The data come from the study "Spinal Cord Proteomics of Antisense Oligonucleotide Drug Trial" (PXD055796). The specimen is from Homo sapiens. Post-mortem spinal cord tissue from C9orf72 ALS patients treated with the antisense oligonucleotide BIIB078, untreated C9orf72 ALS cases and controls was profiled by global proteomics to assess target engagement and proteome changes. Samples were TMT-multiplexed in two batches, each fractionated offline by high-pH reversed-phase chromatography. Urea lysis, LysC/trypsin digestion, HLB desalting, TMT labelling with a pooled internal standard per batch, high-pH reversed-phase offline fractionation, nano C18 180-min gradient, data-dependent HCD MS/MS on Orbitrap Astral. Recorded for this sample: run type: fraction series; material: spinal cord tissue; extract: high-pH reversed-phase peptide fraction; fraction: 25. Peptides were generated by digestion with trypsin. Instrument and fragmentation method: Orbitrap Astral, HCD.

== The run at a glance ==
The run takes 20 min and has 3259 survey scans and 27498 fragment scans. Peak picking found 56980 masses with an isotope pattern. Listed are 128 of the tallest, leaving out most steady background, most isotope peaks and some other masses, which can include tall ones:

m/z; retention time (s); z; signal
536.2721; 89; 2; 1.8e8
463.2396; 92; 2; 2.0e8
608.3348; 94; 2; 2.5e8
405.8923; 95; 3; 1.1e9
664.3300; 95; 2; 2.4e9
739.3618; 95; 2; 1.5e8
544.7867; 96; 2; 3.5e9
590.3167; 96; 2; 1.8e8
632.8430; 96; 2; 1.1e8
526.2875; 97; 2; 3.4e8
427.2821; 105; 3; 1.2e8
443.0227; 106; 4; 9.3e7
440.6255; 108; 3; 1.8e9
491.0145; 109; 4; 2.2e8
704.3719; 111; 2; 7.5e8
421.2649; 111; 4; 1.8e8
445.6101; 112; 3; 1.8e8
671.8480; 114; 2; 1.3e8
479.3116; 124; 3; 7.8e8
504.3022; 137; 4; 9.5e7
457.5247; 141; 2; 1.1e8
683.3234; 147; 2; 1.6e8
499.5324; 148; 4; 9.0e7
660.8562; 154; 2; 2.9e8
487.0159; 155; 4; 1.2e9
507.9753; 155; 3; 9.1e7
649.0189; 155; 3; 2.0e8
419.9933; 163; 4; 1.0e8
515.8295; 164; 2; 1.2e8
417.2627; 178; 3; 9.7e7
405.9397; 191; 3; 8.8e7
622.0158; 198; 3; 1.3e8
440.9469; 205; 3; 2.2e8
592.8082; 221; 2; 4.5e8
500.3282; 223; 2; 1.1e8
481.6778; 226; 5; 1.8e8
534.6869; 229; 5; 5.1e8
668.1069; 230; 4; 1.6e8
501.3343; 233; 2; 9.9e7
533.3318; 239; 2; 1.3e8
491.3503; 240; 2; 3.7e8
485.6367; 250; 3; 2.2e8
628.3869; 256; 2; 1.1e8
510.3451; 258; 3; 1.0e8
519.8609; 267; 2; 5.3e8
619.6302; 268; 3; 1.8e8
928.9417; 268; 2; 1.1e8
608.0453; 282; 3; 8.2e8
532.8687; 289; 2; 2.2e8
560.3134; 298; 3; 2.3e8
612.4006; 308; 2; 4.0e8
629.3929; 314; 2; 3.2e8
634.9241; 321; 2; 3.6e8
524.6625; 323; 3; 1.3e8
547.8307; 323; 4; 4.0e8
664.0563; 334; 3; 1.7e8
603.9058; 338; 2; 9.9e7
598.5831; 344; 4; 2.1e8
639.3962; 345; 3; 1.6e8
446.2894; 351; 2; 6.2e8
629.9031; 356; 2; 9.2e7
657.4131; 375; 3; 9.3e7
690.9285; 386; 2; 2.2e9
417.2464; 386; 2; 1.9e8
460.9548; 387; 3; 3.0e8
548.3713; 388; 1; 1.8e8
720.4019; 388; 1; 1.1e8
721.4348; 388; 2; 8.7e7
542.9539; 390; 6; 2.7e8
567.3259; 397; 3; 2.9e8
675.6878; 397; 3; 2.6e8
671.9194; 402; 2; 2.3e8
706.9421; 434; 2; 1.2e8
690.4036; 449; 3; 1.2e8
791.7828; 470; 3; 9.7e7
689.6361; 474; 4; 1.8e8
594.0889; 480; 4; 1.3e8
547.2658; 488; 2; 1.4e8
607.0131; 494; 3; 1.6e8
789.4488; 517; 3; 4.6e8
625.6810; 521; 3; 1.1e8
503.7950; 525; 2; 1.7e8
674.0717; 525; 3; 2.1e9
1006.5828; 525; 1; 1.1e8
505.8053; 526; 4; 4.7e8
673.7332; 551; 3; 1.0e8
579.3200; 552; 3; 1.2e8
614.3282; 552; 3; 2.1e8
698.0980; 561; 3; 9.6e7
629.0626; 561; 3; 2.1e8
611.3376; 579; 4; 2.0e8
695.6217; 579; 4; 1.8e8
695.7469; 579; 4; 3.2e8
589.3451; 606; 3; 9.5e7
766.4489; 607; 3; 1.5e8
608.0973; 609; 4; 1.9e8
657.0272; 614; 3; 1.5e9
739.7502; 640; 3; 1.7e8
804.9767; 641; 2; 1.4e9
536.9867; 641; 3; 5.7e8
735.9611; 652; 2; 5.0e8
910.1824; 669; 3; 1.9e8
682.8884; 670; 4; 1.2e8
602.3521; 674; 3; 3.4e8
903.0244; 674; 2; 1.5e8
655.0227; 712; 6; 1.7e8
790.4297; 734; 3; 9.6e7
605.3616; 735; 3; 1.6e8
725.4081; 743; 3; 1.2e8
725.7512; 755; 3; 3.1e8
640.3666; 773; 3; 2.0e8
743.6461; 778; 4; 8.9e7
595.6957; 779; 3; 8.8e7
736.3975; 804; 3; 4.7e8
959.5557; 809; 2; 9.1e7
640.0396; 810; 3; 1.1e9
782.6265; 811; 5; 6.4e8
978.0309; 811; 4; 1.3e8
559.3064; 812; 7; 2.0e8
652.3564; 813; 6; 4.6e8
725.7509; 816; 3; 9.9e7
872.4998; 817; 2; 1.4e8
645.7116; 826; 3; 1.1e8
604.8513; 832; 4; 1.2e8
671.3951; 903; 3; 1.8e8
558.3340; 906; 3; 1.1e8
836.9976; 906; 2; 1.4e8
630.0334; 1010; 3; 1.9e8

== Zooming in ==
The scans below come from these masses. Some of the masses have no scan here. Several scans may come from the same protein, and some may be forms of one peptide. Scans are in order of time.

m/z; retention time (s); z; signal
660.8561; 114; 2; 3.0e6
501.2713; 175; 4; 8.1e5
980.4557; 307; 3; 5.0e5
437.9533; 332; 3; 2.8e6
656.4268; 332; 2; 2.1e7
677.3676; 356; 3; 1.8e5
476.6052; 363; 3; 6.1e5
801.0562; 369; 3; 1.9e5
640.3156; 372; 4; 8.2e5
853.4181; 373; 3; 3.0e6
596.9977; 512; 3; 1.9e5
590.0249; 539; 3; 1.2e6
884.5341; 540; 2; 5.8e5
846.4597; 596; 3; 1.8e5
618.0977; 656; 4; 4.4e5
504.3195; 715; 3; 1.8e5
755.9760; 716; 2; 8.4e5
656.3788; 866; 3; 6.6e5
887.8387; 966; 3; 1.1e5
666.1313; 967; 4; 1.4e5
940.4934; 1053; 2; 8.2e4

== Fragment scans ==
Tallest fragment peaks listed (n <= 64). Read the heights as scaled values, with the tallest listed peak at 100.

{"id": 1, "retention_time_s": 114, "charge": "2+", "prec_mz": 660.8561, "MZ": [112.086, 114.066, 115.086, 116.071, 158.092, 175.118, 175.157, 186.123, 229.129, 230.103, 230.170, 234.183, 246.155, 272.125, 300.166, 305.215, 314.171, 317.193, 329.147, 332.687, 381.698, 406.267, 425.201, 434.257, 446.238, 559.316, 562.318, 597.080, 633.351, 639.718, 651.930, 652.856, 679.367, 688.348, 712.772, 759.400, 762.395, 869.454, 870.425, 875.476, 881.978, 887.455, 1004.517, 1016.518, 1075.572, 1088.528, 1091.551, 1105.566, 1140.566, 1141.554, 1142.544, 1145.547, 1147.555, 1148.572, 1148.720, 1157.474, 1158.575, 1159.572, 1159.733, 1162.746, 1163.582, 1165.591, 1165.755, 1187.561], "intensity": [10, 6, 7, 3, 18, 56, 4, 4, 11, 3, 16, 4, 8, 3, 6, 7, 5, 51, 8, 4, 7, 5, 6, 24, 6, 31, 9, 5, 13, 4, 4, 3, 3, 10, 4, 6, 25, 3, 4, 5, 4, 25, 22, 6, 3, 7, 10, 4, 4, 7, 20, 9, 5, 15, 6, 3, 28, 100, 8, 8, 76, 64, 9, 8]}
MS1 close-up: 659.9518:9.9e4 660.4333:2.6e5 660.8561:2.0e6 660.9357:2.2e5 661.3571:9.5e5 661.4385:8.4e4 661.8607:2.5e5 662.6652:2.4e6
Sequences that fit:
1) (tmtpro)-EQAELEAAR 99%
From: Plectin (PLEC, Q15149)
Fragment assignments: 175.12 is y1, 317.19 is y3, 559.32 is y5, 887.46 is y8, 762.40 is b4, 434.26 is b1, 1004.52 is b6, 158.09 is y1-NH3, 633.35 is b3, 229.13 is y2-NH3, 112.09 is Imm-R-NH3, 562.32 is b2, 329.15 is QAE internal, 246.16 is y2, 305.22 is cleaved tag, 446.24 is y4, 300.17 is y3-NH3, 759.40 is y7, 406.27 is a1, 875.48 is b5, 314.17 is AEL internal, 870.43 is y8-NH3, 272.13 is EAA internal, 869.45 is y8-H2O, 1075.57 is b7

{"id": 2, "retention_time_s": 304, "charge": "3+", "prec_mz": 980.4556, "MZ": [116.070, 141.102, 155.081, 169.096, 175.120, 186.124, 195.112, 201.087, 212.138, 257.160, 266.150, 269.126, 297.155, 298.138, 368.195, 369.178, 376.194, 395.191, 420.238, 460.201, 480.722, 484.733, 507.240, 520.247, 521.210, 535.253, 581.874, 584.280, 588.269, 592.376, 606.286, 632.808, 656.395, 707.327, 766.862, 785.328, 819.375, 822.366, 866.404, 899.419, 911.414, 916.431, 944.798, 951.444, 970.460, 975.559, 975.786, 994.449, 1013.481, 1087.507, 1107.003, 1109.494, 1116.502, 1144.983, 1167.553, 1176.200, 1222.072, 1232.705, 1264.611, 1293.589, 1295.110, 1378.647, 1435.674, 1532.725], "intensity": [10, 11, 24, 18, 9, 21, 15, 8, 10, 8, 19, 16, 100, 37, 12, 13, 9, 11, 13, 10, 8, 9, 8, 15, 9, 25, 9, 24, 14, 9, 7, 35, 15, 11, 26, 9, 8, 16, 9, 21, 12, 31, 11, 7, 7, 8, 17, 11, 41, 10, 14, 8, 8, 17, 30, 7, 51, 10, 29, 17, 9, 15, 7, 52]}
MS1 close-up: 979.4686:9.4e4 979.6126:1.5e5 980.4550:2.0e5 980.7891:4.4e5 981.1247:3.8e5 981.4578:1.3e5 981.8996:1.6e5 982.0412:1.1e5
Sequences that fit:
1) (ac)-SAPAQPPAEGTEGTAPGGGPPGPPPNMTSNR 90%
From: Vesicle-associated membrane protein 1 (VAMP1, P23763)
Fragment assignments: 297.16 is PAQ internal, 1532.73 is y16, 1222.07 is y26^2, 1013.48 is y9, 298.14 is b3, 632.81 is y12^2, 916.43 is y8, 1167.55 is y11, 1264.61 is y12, 766.86 is y16^2, 155.08 is PG internal, 584.28 is y11^2, 899.42 is y8-NH3, 266.15 is PPA internal, 169.10 is AP internal, 269.13 is PGGG internal, 195.11 is PP internal, 1378.65 is y14, 369.18 is b4, 368.20 is APAQ internal, 395.19 is PPAE internal, 141.10 is AP-CO internal, 175.12 is y1, 376.19 is y3, 507.24 is y9^2, 201.09 is b2, 819.38 is y7, 1116.50 is y24-NH3^2, 1435.67 is y15

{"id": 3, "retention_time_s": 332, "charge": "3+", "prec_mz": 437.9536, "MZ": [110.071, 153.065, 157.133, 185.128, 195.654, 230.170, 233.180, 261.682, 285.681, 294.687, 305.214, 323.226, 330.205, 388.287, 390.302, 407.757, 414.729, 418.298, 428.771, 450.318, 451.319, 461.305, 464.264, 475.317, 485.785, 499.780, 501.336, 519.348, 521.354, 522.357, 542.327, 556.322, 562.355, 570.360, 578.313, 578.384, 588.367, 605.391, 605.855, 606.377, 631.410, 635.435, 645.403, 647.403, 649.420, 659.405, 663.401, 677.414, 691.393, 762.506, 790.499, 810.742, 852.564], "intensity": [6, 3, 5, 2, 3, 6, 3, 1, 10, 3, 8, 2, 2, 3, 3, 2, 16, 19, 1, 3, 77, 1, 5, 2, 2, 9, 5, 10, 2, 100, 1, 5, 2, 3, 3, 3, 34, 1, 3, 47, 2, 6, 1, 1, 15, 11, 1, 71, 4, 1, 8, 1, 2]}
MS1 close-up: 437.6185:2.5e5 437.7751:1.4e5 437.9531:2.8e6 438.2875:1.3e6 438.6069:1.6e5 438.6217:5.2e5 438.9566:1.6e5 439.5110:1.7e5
Sequences that fit:
1) (tmtpro)-LTSAIAK(tmtpro) 95%
From: Cullin-associated NEDD8-dissociated protein 1 (CAND1, Q86VP6)
Fragment assignments: 522.36 is y2, 451.32 is y1, 677.41 is b4, 606.38 is b3, 588.37 is b3-H2O, 418.30 is b1, 649.42 is a4, 659.41 is b4-H2O, 519.35 is b2, 305.21 is cleaved tag, 790.50 is b5, 635.44 is y3, 501.34 is b2-H2O, 157.13 is AI-CO internal, 578.38 is a3, 390.30 is a1, 185.13 is AI internal, 261.68 is y2^2, 762.51 is a5

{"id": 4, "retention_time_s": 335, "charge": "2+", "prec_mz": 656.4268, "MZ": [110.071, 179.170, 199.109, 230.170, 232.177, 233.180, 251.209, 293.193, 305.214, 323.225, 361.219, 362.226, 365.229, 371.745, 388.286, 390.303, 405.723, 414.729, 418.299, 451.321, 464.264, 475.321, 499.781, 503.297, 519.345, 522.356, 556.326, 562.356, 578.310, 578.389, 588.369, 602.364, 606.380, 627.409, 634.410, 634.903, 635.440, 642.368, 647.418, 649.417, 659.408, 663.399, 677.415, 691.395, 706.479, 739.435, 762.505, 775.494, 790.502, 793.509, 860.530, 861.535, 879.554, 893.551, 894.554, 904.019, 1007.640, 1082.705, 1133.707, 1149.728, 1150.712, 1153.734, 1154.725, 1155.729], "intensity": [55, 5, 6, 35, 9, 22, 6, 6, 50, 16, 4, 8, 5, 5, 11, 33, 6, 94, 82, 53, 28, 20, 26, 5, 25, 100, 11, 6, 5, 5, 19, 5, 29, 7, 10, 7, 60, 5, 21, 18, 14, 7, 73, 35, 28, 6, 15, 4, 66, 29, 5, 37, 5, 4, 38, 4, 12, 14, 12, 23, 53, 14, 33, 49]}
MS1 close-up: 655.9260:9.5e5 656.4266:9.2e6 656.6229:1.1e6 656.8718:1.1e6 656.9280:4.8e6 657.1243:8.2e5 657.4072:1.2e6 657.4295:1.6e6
Same neutral mass as scan 3, at another charge and at about the same time. Shared peaks include scan 3's b1, b2, b3, b4, b5, y1, y2 and y3.
Sequences that fit:
1) (tmtpro)-LTSAIAK(tmtpro) 99%
From: Cullin-associated NEDD8-dissociated protein 1 (CAND1, Q86VP6)
Fragment assignments: 522.36 is y2, 418.30 is b1, 677.42 is b4, 790.50 is b5, 635.44 is y3, 451.32 is y1, 305.21 is cleaved tag, 894.55 is y6, 861.54 is b6, 390.30 is a1, 606.38 is b3, 793.51 is y5, 706.48 is y4, 519.35 is b2, 647.42 is precursor-H2O^2, 588.37 is b3-H2O, 649.42 is a4, 762.51 is a5, 659.41 is b4-H2O, 578.39 is a3, 775.49 is y5-H2O

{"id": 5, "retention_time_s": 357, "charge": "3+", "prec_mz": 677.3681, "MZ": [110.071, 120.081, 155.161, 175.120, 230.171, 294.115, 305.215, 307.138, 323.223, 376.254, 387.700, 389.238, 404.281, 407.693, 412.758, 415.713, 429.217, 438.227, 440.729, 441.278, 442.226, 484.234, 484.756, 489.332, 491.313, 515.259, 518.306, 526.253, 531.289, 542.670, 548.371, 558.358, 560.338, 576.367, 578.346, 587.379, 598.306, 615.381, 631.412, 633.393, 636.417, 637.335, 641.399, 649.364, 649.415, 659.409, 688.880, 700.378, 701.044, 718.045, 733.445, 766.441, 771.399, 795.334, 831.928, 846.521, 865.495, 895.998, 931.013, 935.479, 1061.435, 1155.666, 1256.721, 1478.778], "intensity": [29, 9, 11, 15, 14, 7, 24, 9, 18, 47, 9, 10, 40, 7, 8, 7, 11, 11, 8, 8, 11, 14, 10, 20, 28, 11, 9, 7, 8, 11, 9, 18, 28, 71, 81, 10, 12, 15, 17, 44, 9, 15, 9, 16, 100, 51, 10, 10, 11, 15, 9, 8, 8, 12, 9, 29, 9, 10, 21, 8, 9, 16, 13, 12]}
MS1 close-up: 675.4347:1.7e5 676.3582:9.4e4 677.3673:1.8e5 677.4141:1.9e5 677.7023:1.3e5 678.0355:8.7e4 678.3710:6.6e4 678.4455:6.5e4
Sequences that fit:
1) (tmtpro)-MSNHTATHILNFALR 50%
From: Alanine--tRNA ligase, cytoplasmic (AARS1, P49588), if the peptide is right
Fragment assignments: 578.35 is y10^2, 846.52 is y7, 110.07 is Imm-H, 305.22 is cleaved tag, 1155.67 is y10, 637.34 is b3, 175.12 is y1, 1256.72 is y11, 515.26 is b7-H2O^2, 438.23 is b5^2, 429.22 is b5-H2O^2, 688.88 is y12-NH3^2, 120.08 is Imm-F, 733.45 is y6, 387.70 is b4^2

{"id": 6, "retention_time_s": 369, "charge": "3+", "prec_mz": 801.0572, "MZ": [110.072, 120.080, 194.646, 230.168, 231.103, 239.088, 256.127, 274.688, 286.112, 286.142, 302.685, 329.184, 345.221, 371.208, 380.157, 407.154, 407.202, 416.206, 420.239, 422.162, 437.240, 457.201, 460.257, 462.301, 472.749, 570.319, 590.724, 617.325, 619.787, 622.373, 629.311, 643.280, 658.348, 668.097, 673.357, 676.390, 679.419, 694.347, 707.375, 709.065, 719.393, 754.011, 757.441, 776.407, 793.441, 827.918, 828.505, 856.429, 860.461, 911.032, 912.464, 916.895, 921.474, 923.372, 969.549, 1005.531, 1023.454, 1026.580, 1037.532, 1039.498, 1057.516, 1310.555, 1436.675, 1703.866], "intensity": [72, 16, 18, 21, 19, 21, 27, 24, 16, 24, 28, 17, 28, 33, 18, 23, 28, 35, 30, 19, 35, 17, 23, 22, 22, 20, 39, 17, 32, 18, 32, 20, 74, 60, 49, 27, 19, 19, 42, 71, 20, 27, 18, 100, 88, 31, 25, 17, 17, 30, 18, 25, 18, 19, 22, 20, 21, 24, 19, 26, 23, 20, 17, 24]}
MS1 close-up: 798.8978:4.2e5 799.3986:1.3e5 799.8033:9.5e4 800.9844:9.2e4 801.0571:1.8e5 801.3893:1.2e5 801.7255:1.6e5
Sequences that fit:
1) (tmtpro)-DALDGPAAEAEPEHSFDGLR 90%
From: Plectin (PLEC, Q15149)
Fragment assignments: 776.41 is b5, 110.07 is Imm-H, 416.21 is y7^2, 420.24 is b1, 407.20 is y7-H2O^2, 345.22 is y3, 1039.50 is y9-H2O, 460.26 is y4, 1057.52 is y9, 407.15 is SFDG internal, 719.39 is b4, 694.35 is y6, 120.08 is Imm-F

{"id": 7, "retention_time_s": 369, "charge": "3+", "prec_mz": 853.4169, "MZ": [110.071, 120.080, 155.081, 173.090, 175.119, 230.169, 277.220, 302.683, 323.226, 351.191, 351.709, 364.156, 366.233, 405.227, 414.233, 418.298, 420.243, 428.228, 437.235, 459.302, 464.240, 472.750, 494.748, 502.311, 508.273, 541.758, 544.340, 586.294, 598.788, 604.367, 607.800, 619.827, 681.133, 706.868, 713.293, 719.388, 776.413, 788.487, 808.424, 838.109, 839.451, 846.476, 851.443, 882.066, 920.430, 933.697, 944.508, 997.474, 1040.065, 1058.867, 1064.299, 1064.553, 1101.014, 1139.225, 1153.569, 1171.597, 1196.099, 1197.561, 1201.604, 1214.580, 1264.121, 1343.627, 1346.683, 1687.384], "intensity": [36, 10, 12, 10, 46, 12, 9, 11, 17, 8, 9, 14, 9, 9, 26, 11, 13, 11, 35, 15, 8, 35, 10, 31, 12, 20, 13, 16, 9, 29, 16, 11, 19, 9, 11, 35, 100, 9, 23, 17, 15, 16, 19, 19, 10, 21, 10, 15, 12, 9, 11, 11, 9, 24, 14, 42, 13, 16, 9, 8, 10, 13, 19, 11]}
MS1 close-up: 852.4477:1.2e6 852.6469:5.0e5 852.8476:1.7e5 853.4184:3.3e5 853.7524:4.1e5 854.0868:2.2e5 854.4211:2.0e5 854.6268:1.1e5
Relative to scan 6, the neutral mass is about 157.08 Da heavier. Recurring here: scan 6's b1, b4 and b5. Shifted by that mass, divided by the ion's charge: scan 6's y3 to 502.31 (y4 here), y6 to 851.44 (y7 here), y7^2 to 494.75 (y8^2 here), y9 to 1214.58 (y10 here).
Sequences that fit:
1) (tmtpro)-DALDGPAAEAEPEHSFDGLR(cit)R 85%
From: Plectin (PLEC, Q15149)
Fragment assignments: 776.41 is b5, 175.12 is y1, 110.07 is Imm-H, 719.39 is b4, 502.31 is y4, 604.37 is b3, 851.44 is y7, 1197.56 is y10-NH3, 607.80 is y10^2, 1343.63 is y11, 420.24 is b1, 713.29 is PEHSFD internal, 920.43 is y17^2, 120.08 is Imm-F, 494.75 is y8^2, 944.51 is b7, 598.79 is y10-H2O^2, 1214.58 is y10

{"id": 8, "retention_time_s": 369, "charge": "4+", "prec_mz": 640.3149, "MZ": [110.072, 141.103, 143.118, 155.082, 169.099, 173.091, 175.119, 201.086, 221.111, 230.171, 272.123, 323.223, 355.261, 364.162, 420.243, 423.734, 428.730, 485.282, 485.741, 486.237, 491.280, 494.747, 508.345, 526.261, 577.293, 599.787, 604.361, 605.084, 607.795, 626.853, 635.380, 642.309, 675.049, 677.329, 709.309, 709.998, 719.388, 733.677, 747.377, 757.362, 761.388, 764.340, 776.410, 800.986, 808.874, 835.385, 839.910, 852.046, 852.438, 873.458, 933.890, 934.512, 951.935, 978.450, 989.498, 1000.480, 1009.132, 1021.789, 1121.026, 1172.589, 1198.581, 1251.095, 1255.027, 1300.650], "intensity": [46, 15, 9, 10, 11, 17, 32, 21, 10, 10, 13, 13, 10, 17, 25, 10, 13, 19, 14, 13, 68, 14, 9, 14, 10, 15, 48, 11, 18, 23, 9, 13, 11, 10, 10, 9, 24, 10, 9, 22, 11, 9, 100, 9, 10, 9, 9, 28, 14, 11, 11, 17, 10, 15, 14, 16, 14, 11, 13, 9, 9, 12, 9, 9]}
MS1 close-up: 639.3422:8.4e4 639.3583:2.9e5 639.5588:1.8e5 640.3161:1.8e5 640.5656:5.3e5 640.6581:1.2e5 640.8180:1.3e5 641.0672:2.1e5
The same neutral mass and time as scan 7, whose b3, b4, b5, y8^2 and y10^2 are here too. So it is probably the same peptide, although on its own this scan gives no match.
Sequences that fit: no reliable match

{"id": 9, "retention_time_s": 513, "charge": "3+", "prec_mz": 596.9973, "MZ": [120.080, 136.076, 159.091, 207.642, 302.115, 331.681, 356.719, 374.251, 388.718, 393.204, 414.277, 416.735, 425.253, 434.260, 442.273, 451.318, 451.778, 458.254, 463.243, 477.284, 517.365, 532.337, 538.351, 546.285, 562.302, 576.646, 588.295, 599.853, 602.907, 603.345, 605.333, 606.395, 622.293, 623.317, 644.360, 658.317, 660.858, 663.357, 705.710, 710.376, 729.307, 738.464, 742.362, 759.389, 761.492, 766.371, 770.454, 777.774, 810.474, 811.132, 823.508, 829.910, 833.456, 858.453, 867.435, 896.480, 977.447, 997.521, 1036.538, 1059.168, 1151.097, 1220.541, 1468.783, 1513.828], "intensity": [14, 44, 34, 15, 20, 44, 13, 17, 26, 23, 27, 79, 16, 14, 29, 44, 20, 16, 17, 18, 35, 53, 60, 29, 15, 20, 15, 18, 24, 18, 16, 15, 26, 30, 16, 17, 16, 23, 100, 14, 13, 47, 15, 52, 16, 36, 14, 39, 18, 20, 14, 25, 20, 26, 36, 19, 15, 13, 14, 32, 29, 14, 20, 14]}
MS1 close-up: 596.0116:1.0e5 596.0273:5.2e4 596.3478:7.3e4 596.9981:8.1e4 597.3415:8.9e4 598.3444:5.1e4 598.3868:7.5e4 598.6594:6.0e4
Sequences that fit:
1) (tmtpro)-HYGLGVVGNWLNR 99%
From: Inactive rhomboid protein 2 (RHBDF2, Q6PJF5)
Fragment assignments: 416.74 is b5^2, 759.39 is y6, 136.08 is Imm-Y, 331.68 is b3^2, 159.09 is Imm-W, 442.27 is b1, 414.28 is a1, 858.45 is y7, 605.33 is b2, 742.36 is y6-NH3, 997.52 is y9-NH3

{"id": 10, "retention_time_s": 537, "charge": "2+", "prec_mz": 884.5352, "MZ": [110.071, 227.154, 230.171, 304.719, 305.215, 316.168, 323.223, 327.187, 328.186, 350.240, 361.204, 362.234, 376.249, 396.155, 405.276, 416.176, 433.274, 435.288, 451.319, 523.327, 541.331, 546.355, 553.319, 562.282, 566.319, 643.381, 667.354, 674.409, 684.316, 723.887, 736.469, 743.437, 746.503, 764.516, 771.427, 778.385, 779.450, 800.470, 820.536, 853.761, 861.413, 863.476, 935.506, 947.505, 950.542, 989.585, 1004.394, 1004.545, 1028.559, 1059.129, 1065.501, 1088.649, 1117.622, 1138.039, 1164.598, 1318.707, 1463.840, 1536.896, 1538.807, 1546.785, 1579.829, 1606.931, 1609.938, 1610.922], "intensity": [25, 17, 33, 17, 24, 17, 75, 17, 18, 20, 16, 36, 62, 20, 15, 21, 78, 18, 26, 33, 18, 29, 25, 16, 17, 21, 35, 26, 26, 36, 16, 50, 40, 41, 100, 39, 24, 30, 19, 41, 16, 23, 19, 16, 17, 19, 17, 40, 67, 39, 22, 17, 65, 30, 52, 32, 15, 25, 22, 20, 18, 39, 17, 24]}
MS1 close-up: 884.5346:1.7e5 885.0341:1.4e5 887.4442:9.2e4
Sequences that fit:
1) (tmtpro)-AQNC(cam)IILLSK(tmtpro) 98%
From: Disheveled-associated activator of morphogenesis 2 (DAAM2, Q86T65)
Fragment assignments: 1117.62 is b7, 376.25 is b1, 764.52 is y4, 1004.55 is b6, 746.50 is y4-H2O, 778.39 is b4, 451.32 is y1, 305.22 is cleaved tag

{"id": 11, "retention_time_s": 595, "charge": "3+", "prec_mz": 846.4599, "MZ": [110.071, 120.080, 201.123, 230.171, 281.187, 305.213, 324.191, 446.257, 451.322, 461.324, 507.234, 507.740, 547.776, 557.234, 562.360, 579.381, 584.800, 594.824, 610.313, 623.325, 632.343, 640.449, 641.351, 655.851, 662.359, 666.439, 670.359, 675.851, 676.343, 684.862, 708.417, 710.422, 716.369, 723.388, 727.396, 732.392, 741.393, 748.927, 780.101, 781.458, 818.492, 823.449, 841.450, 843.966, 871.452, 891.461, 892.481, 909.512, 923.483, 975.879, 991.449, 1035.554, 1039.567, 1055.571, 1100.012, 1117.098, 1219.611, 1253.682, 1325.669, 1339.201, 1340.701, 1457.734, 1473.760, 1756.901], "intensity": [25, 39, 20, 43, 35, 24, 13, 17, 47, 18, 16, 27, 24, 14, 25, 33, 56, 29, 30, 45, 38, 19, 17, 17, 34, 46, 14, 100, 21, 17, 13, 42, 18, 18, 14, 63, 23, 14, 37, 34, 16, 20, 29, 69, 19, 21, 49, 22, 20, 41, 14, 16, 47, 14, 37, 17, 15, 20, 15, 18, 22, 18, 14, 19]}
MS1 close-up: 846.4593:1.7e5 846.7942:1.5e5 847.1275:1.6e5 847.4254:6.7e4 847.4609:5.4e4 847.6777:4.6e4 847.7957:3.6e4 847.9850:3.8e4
Sequences that fit:
1) (tmtpro)-RDPYSGSTISLFQAMQK(tmtpro) 99%
From: Plectin (PLEC, Q15149)
Fragment assignments: 675.85 is b10-H2O^2, 732.39 is b11-H2O^2, 584.80 is b8^2, 892.48 is y5-NH3, 1039.57 is y6-NH3, 451.32 is y1, 710.42 is y3, 120.08 is Imm-F, 632.34 is b9-H2O^2, 781.46 is y4, 579.38 is y2, 562.36 is y2-NH3, 305.21 is cleaved tag, 741.39 is b11^2, 909.51 is y5, 676.34 is b10-NH3^2, 201.12 is IS internal, 923.48 is b5, 1756.90 is b13, 461.32 is b1, 684.86 is b10^2, 641.35 is b9^2, 727.40 is y10-NH3^2

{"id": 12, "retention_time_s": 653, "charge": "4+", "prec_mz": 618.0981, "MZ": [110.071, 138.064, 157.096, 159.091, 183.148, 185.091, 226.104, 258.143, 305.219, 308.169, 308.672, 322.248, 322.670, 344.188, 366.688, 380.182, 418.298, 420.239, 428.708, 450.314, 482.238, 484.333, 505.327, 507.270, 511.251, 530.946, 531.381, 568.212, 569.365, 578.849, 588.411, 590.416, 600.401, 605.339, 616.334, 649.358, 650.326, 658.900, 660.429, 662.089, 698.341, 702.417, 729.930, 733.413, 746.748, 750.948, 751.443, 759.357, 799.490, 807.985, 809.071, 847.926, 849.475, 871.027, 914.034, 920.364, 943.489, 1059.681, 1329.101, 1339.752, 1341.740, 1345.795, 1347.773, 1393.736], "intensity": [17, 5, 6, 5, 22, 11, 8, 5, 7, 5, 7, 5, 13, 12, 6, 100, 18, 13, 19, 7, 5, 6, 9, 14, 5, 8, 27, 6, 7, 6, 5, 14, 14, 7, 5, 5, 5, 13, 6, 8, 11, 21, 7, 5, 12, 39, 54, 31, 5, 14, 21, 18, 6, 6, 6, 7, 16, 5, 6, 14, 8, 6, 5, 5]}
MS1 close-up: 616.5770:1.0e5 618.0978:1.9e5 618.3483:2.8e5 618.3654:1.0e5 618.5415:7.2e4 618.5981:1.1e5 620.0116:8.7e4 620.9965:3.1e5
Sequences that fit:
1) (tmtpro)-DSHDPLPSWAELLRPK(tmtpro) 99%
From: Pre-B-cell leukemia transcription factor-interacting protein 1 (PBXIP1, Q96AQ6)
Fragment assignments: 380.18 is b4^2, 751.44 is y10^2 13C, 750.95 is y10^2, 759.36 is b4, 702.42 is y9^2, 428.71 is b5^2, 110.07 is Imm-H, 507.27 is b2, 658.90 is y8^2, 420.24 is b1, 322.67 is b3^2, 159.09 is Imm-W, 616.33 is a3, 1059.68 is y6

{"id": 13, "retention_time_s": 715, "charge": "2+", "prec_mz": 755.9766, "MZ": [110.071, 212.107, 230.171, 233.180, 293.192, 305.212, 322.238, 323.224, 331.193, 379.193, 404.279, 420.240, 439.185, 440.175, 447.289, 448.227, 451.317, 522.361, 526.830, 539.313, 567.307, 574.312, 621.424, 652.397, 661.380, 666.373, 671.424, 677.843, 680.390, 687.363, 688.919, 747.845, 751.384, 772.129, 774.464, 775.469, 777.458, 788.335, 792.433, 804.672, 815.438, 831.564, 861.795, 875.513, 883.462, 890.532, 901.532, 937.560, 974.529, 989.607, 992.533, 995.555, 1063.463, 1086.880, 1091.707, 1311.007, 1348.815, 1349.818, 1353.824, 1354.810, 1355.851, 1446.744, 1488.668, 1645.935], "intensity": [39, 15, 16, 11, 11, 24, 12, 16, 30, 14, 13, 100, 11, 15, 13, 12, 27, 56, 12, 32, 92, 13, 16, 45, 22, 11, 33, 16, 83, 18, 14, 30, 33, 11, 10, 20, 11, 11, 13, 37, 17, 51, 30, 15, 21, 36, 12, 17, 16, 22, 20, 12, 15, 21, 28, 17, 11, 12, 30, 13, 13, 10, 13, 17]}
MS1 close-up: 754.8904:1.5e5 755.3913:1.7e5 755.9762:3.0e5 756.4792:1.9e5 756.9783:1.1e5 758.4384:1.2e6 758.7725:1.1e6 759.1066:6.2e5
Sequences that fit:
1) (tmtpro)-DFLPLVAK(tmtpro) 99%
From: Dihydropyrimidine dehydrogenase [NADP(+)] (DPYD, Q12882)
Fragment assignments: 420.24 is b1, 567.31 is b2, 680.39 is b3, 522.36 is y2, 831.56 is y5, 652.40 is a3, 890.53 is b5, 539.31 is a2, 1091.71 is y7, 451.32 is y1, 305.21 is cleaved tag, 989.61 is b6, 621.42 is y3, 777.46 is b4

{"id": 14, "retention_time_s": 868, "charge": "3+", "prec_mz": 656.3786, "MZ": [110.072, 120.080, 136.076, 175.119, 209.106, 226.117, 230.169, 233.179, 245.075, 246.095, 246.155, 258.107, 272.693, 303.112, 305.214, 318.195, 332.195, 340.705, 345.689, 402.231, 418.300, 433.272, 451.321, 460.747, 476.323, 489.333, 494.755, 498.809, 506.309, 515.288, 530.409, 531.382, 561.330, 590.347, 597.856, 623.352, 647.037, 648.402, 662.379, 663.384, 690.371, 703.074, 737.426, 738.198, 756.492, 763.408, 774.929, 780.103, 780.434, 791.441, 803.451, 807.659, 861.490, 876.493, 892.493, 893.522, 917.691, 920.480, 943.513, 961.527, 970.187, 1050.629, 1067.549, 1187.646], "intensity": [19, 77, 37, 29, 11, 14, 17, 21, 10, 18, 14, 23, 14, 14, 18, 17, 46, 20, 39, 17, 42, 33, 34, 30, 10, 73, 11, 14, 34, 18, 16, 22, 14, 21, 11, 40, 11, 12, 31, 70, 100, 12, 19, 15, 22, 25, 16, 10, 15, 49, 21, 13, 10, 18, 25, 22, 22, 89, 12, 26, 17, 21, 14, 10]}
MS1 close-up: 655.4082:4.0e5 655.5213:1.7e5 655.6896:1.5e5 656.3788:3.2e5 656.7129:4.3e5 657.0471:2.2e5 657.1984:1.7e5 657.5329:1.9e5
Sequences that fit:
1) (tmtpro)-QQELASLLR(cit)TYLAR 90%
From: Pre-B-cell leukemia transcription factor-interacting protein 1 (PBXIP1, Q96AQ6)
Fragment assignments: 690.37 is b3, 623.35 is y5, 136.08 is Imm-Y, 433.27 is b1, 662.38 is a3, 175.12 is y1, 961.53 is b6, 763.41 is y6-NH3, 893.52 is y7, 803.45 is b4, 305.21 is cleaved tag, 876.49 is y7-NH3, 780.43 is y6, 246.16 is y2, 561.33 is b2, 943.51 is b6-H2O, 861.49 is b12^2

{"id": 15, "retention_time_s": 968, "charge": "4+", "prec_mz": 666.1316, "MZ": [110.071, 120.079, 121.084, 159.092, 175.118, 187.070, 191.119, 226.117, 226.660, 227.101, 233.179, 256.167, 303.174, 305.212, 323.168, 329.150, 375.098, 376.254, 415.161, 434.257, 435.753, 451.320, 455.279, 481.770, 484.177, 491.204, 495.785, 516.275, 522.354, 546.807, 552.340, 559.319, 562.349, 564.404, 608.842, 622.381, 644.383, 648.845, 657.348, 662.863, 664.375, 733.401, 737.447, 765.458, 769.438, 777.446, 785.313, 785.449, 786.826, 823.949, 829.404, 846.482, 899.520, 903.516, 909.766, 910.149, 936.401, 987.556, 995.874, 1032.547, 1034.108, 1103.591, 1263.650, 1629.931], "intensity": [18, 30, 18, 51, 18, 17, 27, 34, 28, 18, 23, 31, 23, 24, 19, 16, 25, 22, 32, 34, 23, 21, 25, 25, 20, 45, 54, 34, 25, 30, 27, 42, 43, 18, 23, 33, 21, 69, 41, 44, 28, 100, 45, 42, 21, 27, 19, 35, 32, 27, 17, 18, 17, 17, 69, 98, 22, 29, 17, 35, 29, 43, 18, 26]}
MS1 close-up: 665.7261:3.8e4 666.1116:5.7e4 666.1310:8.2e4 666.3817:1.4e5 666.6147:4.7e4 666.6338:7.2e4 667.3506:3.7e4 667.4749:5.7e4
Sequences that fit:
1) (tmtpro)-EIADLGEALATAVIPQWQK(tmtpro) 99%
From: Alanine--tRNA ligase, cytoplasmic (AARS1, P49588)
Fragment assignments: 733.40 is b4, 495.79 is y5^2, 159.09 is Imm-W, 562.35 is y2-NH3, 1103.59 is b8, 765.46 is y3, 1032.55 is b7, 434.26 is b1, 256.17 is ALA internal, 552.34 is y6^2, 305.21 is cleaved tag, 451.32 is y1, 846.48 is b5, 903.52 is b6, 899.52 is y14-H2O^2

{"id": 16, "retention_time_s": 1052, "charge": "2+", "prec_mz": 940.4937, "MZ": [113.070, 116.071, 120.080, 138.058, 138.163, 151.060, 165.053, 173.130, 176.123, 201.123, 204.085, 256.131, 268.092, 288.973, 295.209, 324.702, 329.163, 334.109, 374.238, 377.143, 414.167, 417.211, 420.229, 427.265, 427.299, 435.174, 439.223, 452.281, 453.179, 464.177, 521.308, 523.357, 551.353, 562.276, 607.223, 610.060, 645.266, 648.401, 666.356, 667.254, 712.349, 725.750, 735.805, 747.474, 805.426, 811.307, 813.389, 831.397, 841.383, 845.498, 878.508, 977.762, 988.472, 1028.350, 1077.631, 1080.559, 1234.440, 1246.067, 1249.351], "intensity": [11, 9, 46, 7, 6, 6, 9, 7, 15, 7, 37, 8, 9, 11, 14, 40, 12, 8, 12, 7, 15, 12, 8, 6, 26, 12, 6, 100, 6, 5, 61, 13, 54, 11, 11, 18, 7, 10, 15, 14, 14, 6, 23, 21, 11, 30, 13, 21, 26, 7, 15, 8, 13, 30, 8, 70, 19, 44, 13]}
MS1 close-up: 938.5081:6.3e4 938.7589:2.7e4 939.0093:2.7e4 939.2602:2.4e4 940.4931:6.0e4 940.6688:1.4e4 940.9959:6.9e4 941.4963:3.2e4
Sequences that fit:
1) (tmtpro)-FVPVMSDFITVSSF 99%
From: Disheveled-associated activator of morphogenesis 2 (DAAM2, Q86T65)
Fragment assignments: 452.28 is b1, 1080.56 is b7, 551.35 is b2, 120.08 is Imm-F, 747.47 is b4, 878.51 is b5, 523.36 is a2, 648.40 is b3, 439.22 is y4

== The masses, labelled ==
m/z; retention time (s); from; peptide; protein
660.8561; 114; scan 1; (tmtpro)-EQAELEAAR; PLEC
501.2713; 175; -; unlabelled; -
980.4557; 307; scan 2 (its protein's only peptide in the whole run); (ac)-SAPAQPPAEGTEGTAPGGGPPGPPPNMTSNR; VAMP1 (rests on one peptide)
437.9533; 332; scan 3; (tmtpro)-LTSAIAK(tmtpro); CAND1
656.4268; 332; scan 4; (tmtpro)-LTSAIAK(tmtpro); CAND1
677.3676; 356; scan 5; (tmtpro)-MSNHTATHILNFALR (uncertain); AARS1, if the peptide is right
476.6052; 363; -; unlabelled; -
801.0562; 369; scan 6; (tmtpro)-DALDGPAAEAEPEHSFDGLR; PLEC
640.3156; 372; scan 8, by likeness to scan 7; (tmtpro)-DALDGPAAEAEPEHSFDGLR(cit)R; PLEC
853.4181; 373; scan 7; (tmtpro)-DALDGPAAEAEPEHSFDGLR(cit)R; PLEC
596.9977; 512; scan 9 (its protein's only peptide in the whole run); (tmtpro)-HYGLGVVGNWLNR; RHBDF2 (rests on one peptide)
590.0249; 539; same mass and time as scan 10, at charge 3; (tmtpro)-AQNC(cam)IILLSK(tmtpro); DAAM2
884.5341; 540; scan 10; (tmtpro)-AQNC(cam)IILLSK(tmtpro); DAAM2
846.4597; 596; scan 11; (tmtpro)-RDPYSGSTISLFQAMQK(tmtpro); PLEC
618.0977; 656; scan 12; (tmtpro)-DSHDPLPSWAELLRPK(tmtpro); PBXIP1
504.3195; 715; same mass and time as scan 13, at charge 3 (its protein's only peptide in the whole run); (tmtpro)-DFLPLVAK(tmtpro); DPYD (rests on one peptide)
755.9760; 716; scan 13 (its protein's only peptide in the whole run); (tmtpro)-DFLPLVAK(tmtpro); DPYD (rests on one peptide)
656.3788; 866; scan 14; (tmtpro)-QQELASLLR(cit)TYLAR; PBXIP1
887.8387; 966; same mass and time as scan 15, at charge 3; (tmtpro)-EIADLGEALATAVIPQWQK(tmtpro); AARS1
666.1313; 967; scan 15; (tmtpro)-EIADLGEALATAVIPQWQK(tmtpro); AARS1
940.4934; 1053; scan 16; (tmtpro)-FVPVMSDFITVSSF; DAAM2

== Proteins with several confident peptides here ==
- Scans 1, 6, 7 and 11: 4 peptides of Plectin (PLEC, Q15149). These scans cover residues 2100-2108, 2768-2788 and 3574-3590 of its 4684 residues.
- Scans 10 and 16: 2 peptides of Disheveled-associated activator of morphogenesis 2 (DAAM2, Q86T65). These scans cover residues 678-687 and 909-922 of its 1068 residues.
- Scans 12 and 14: 2 peptides of Pre-B-cell leukemia transcription factor-interacting protein 1 (PBXIP1, Q96AQ6). These scans cover residues 566-581 and 612-625 of its 731 residues.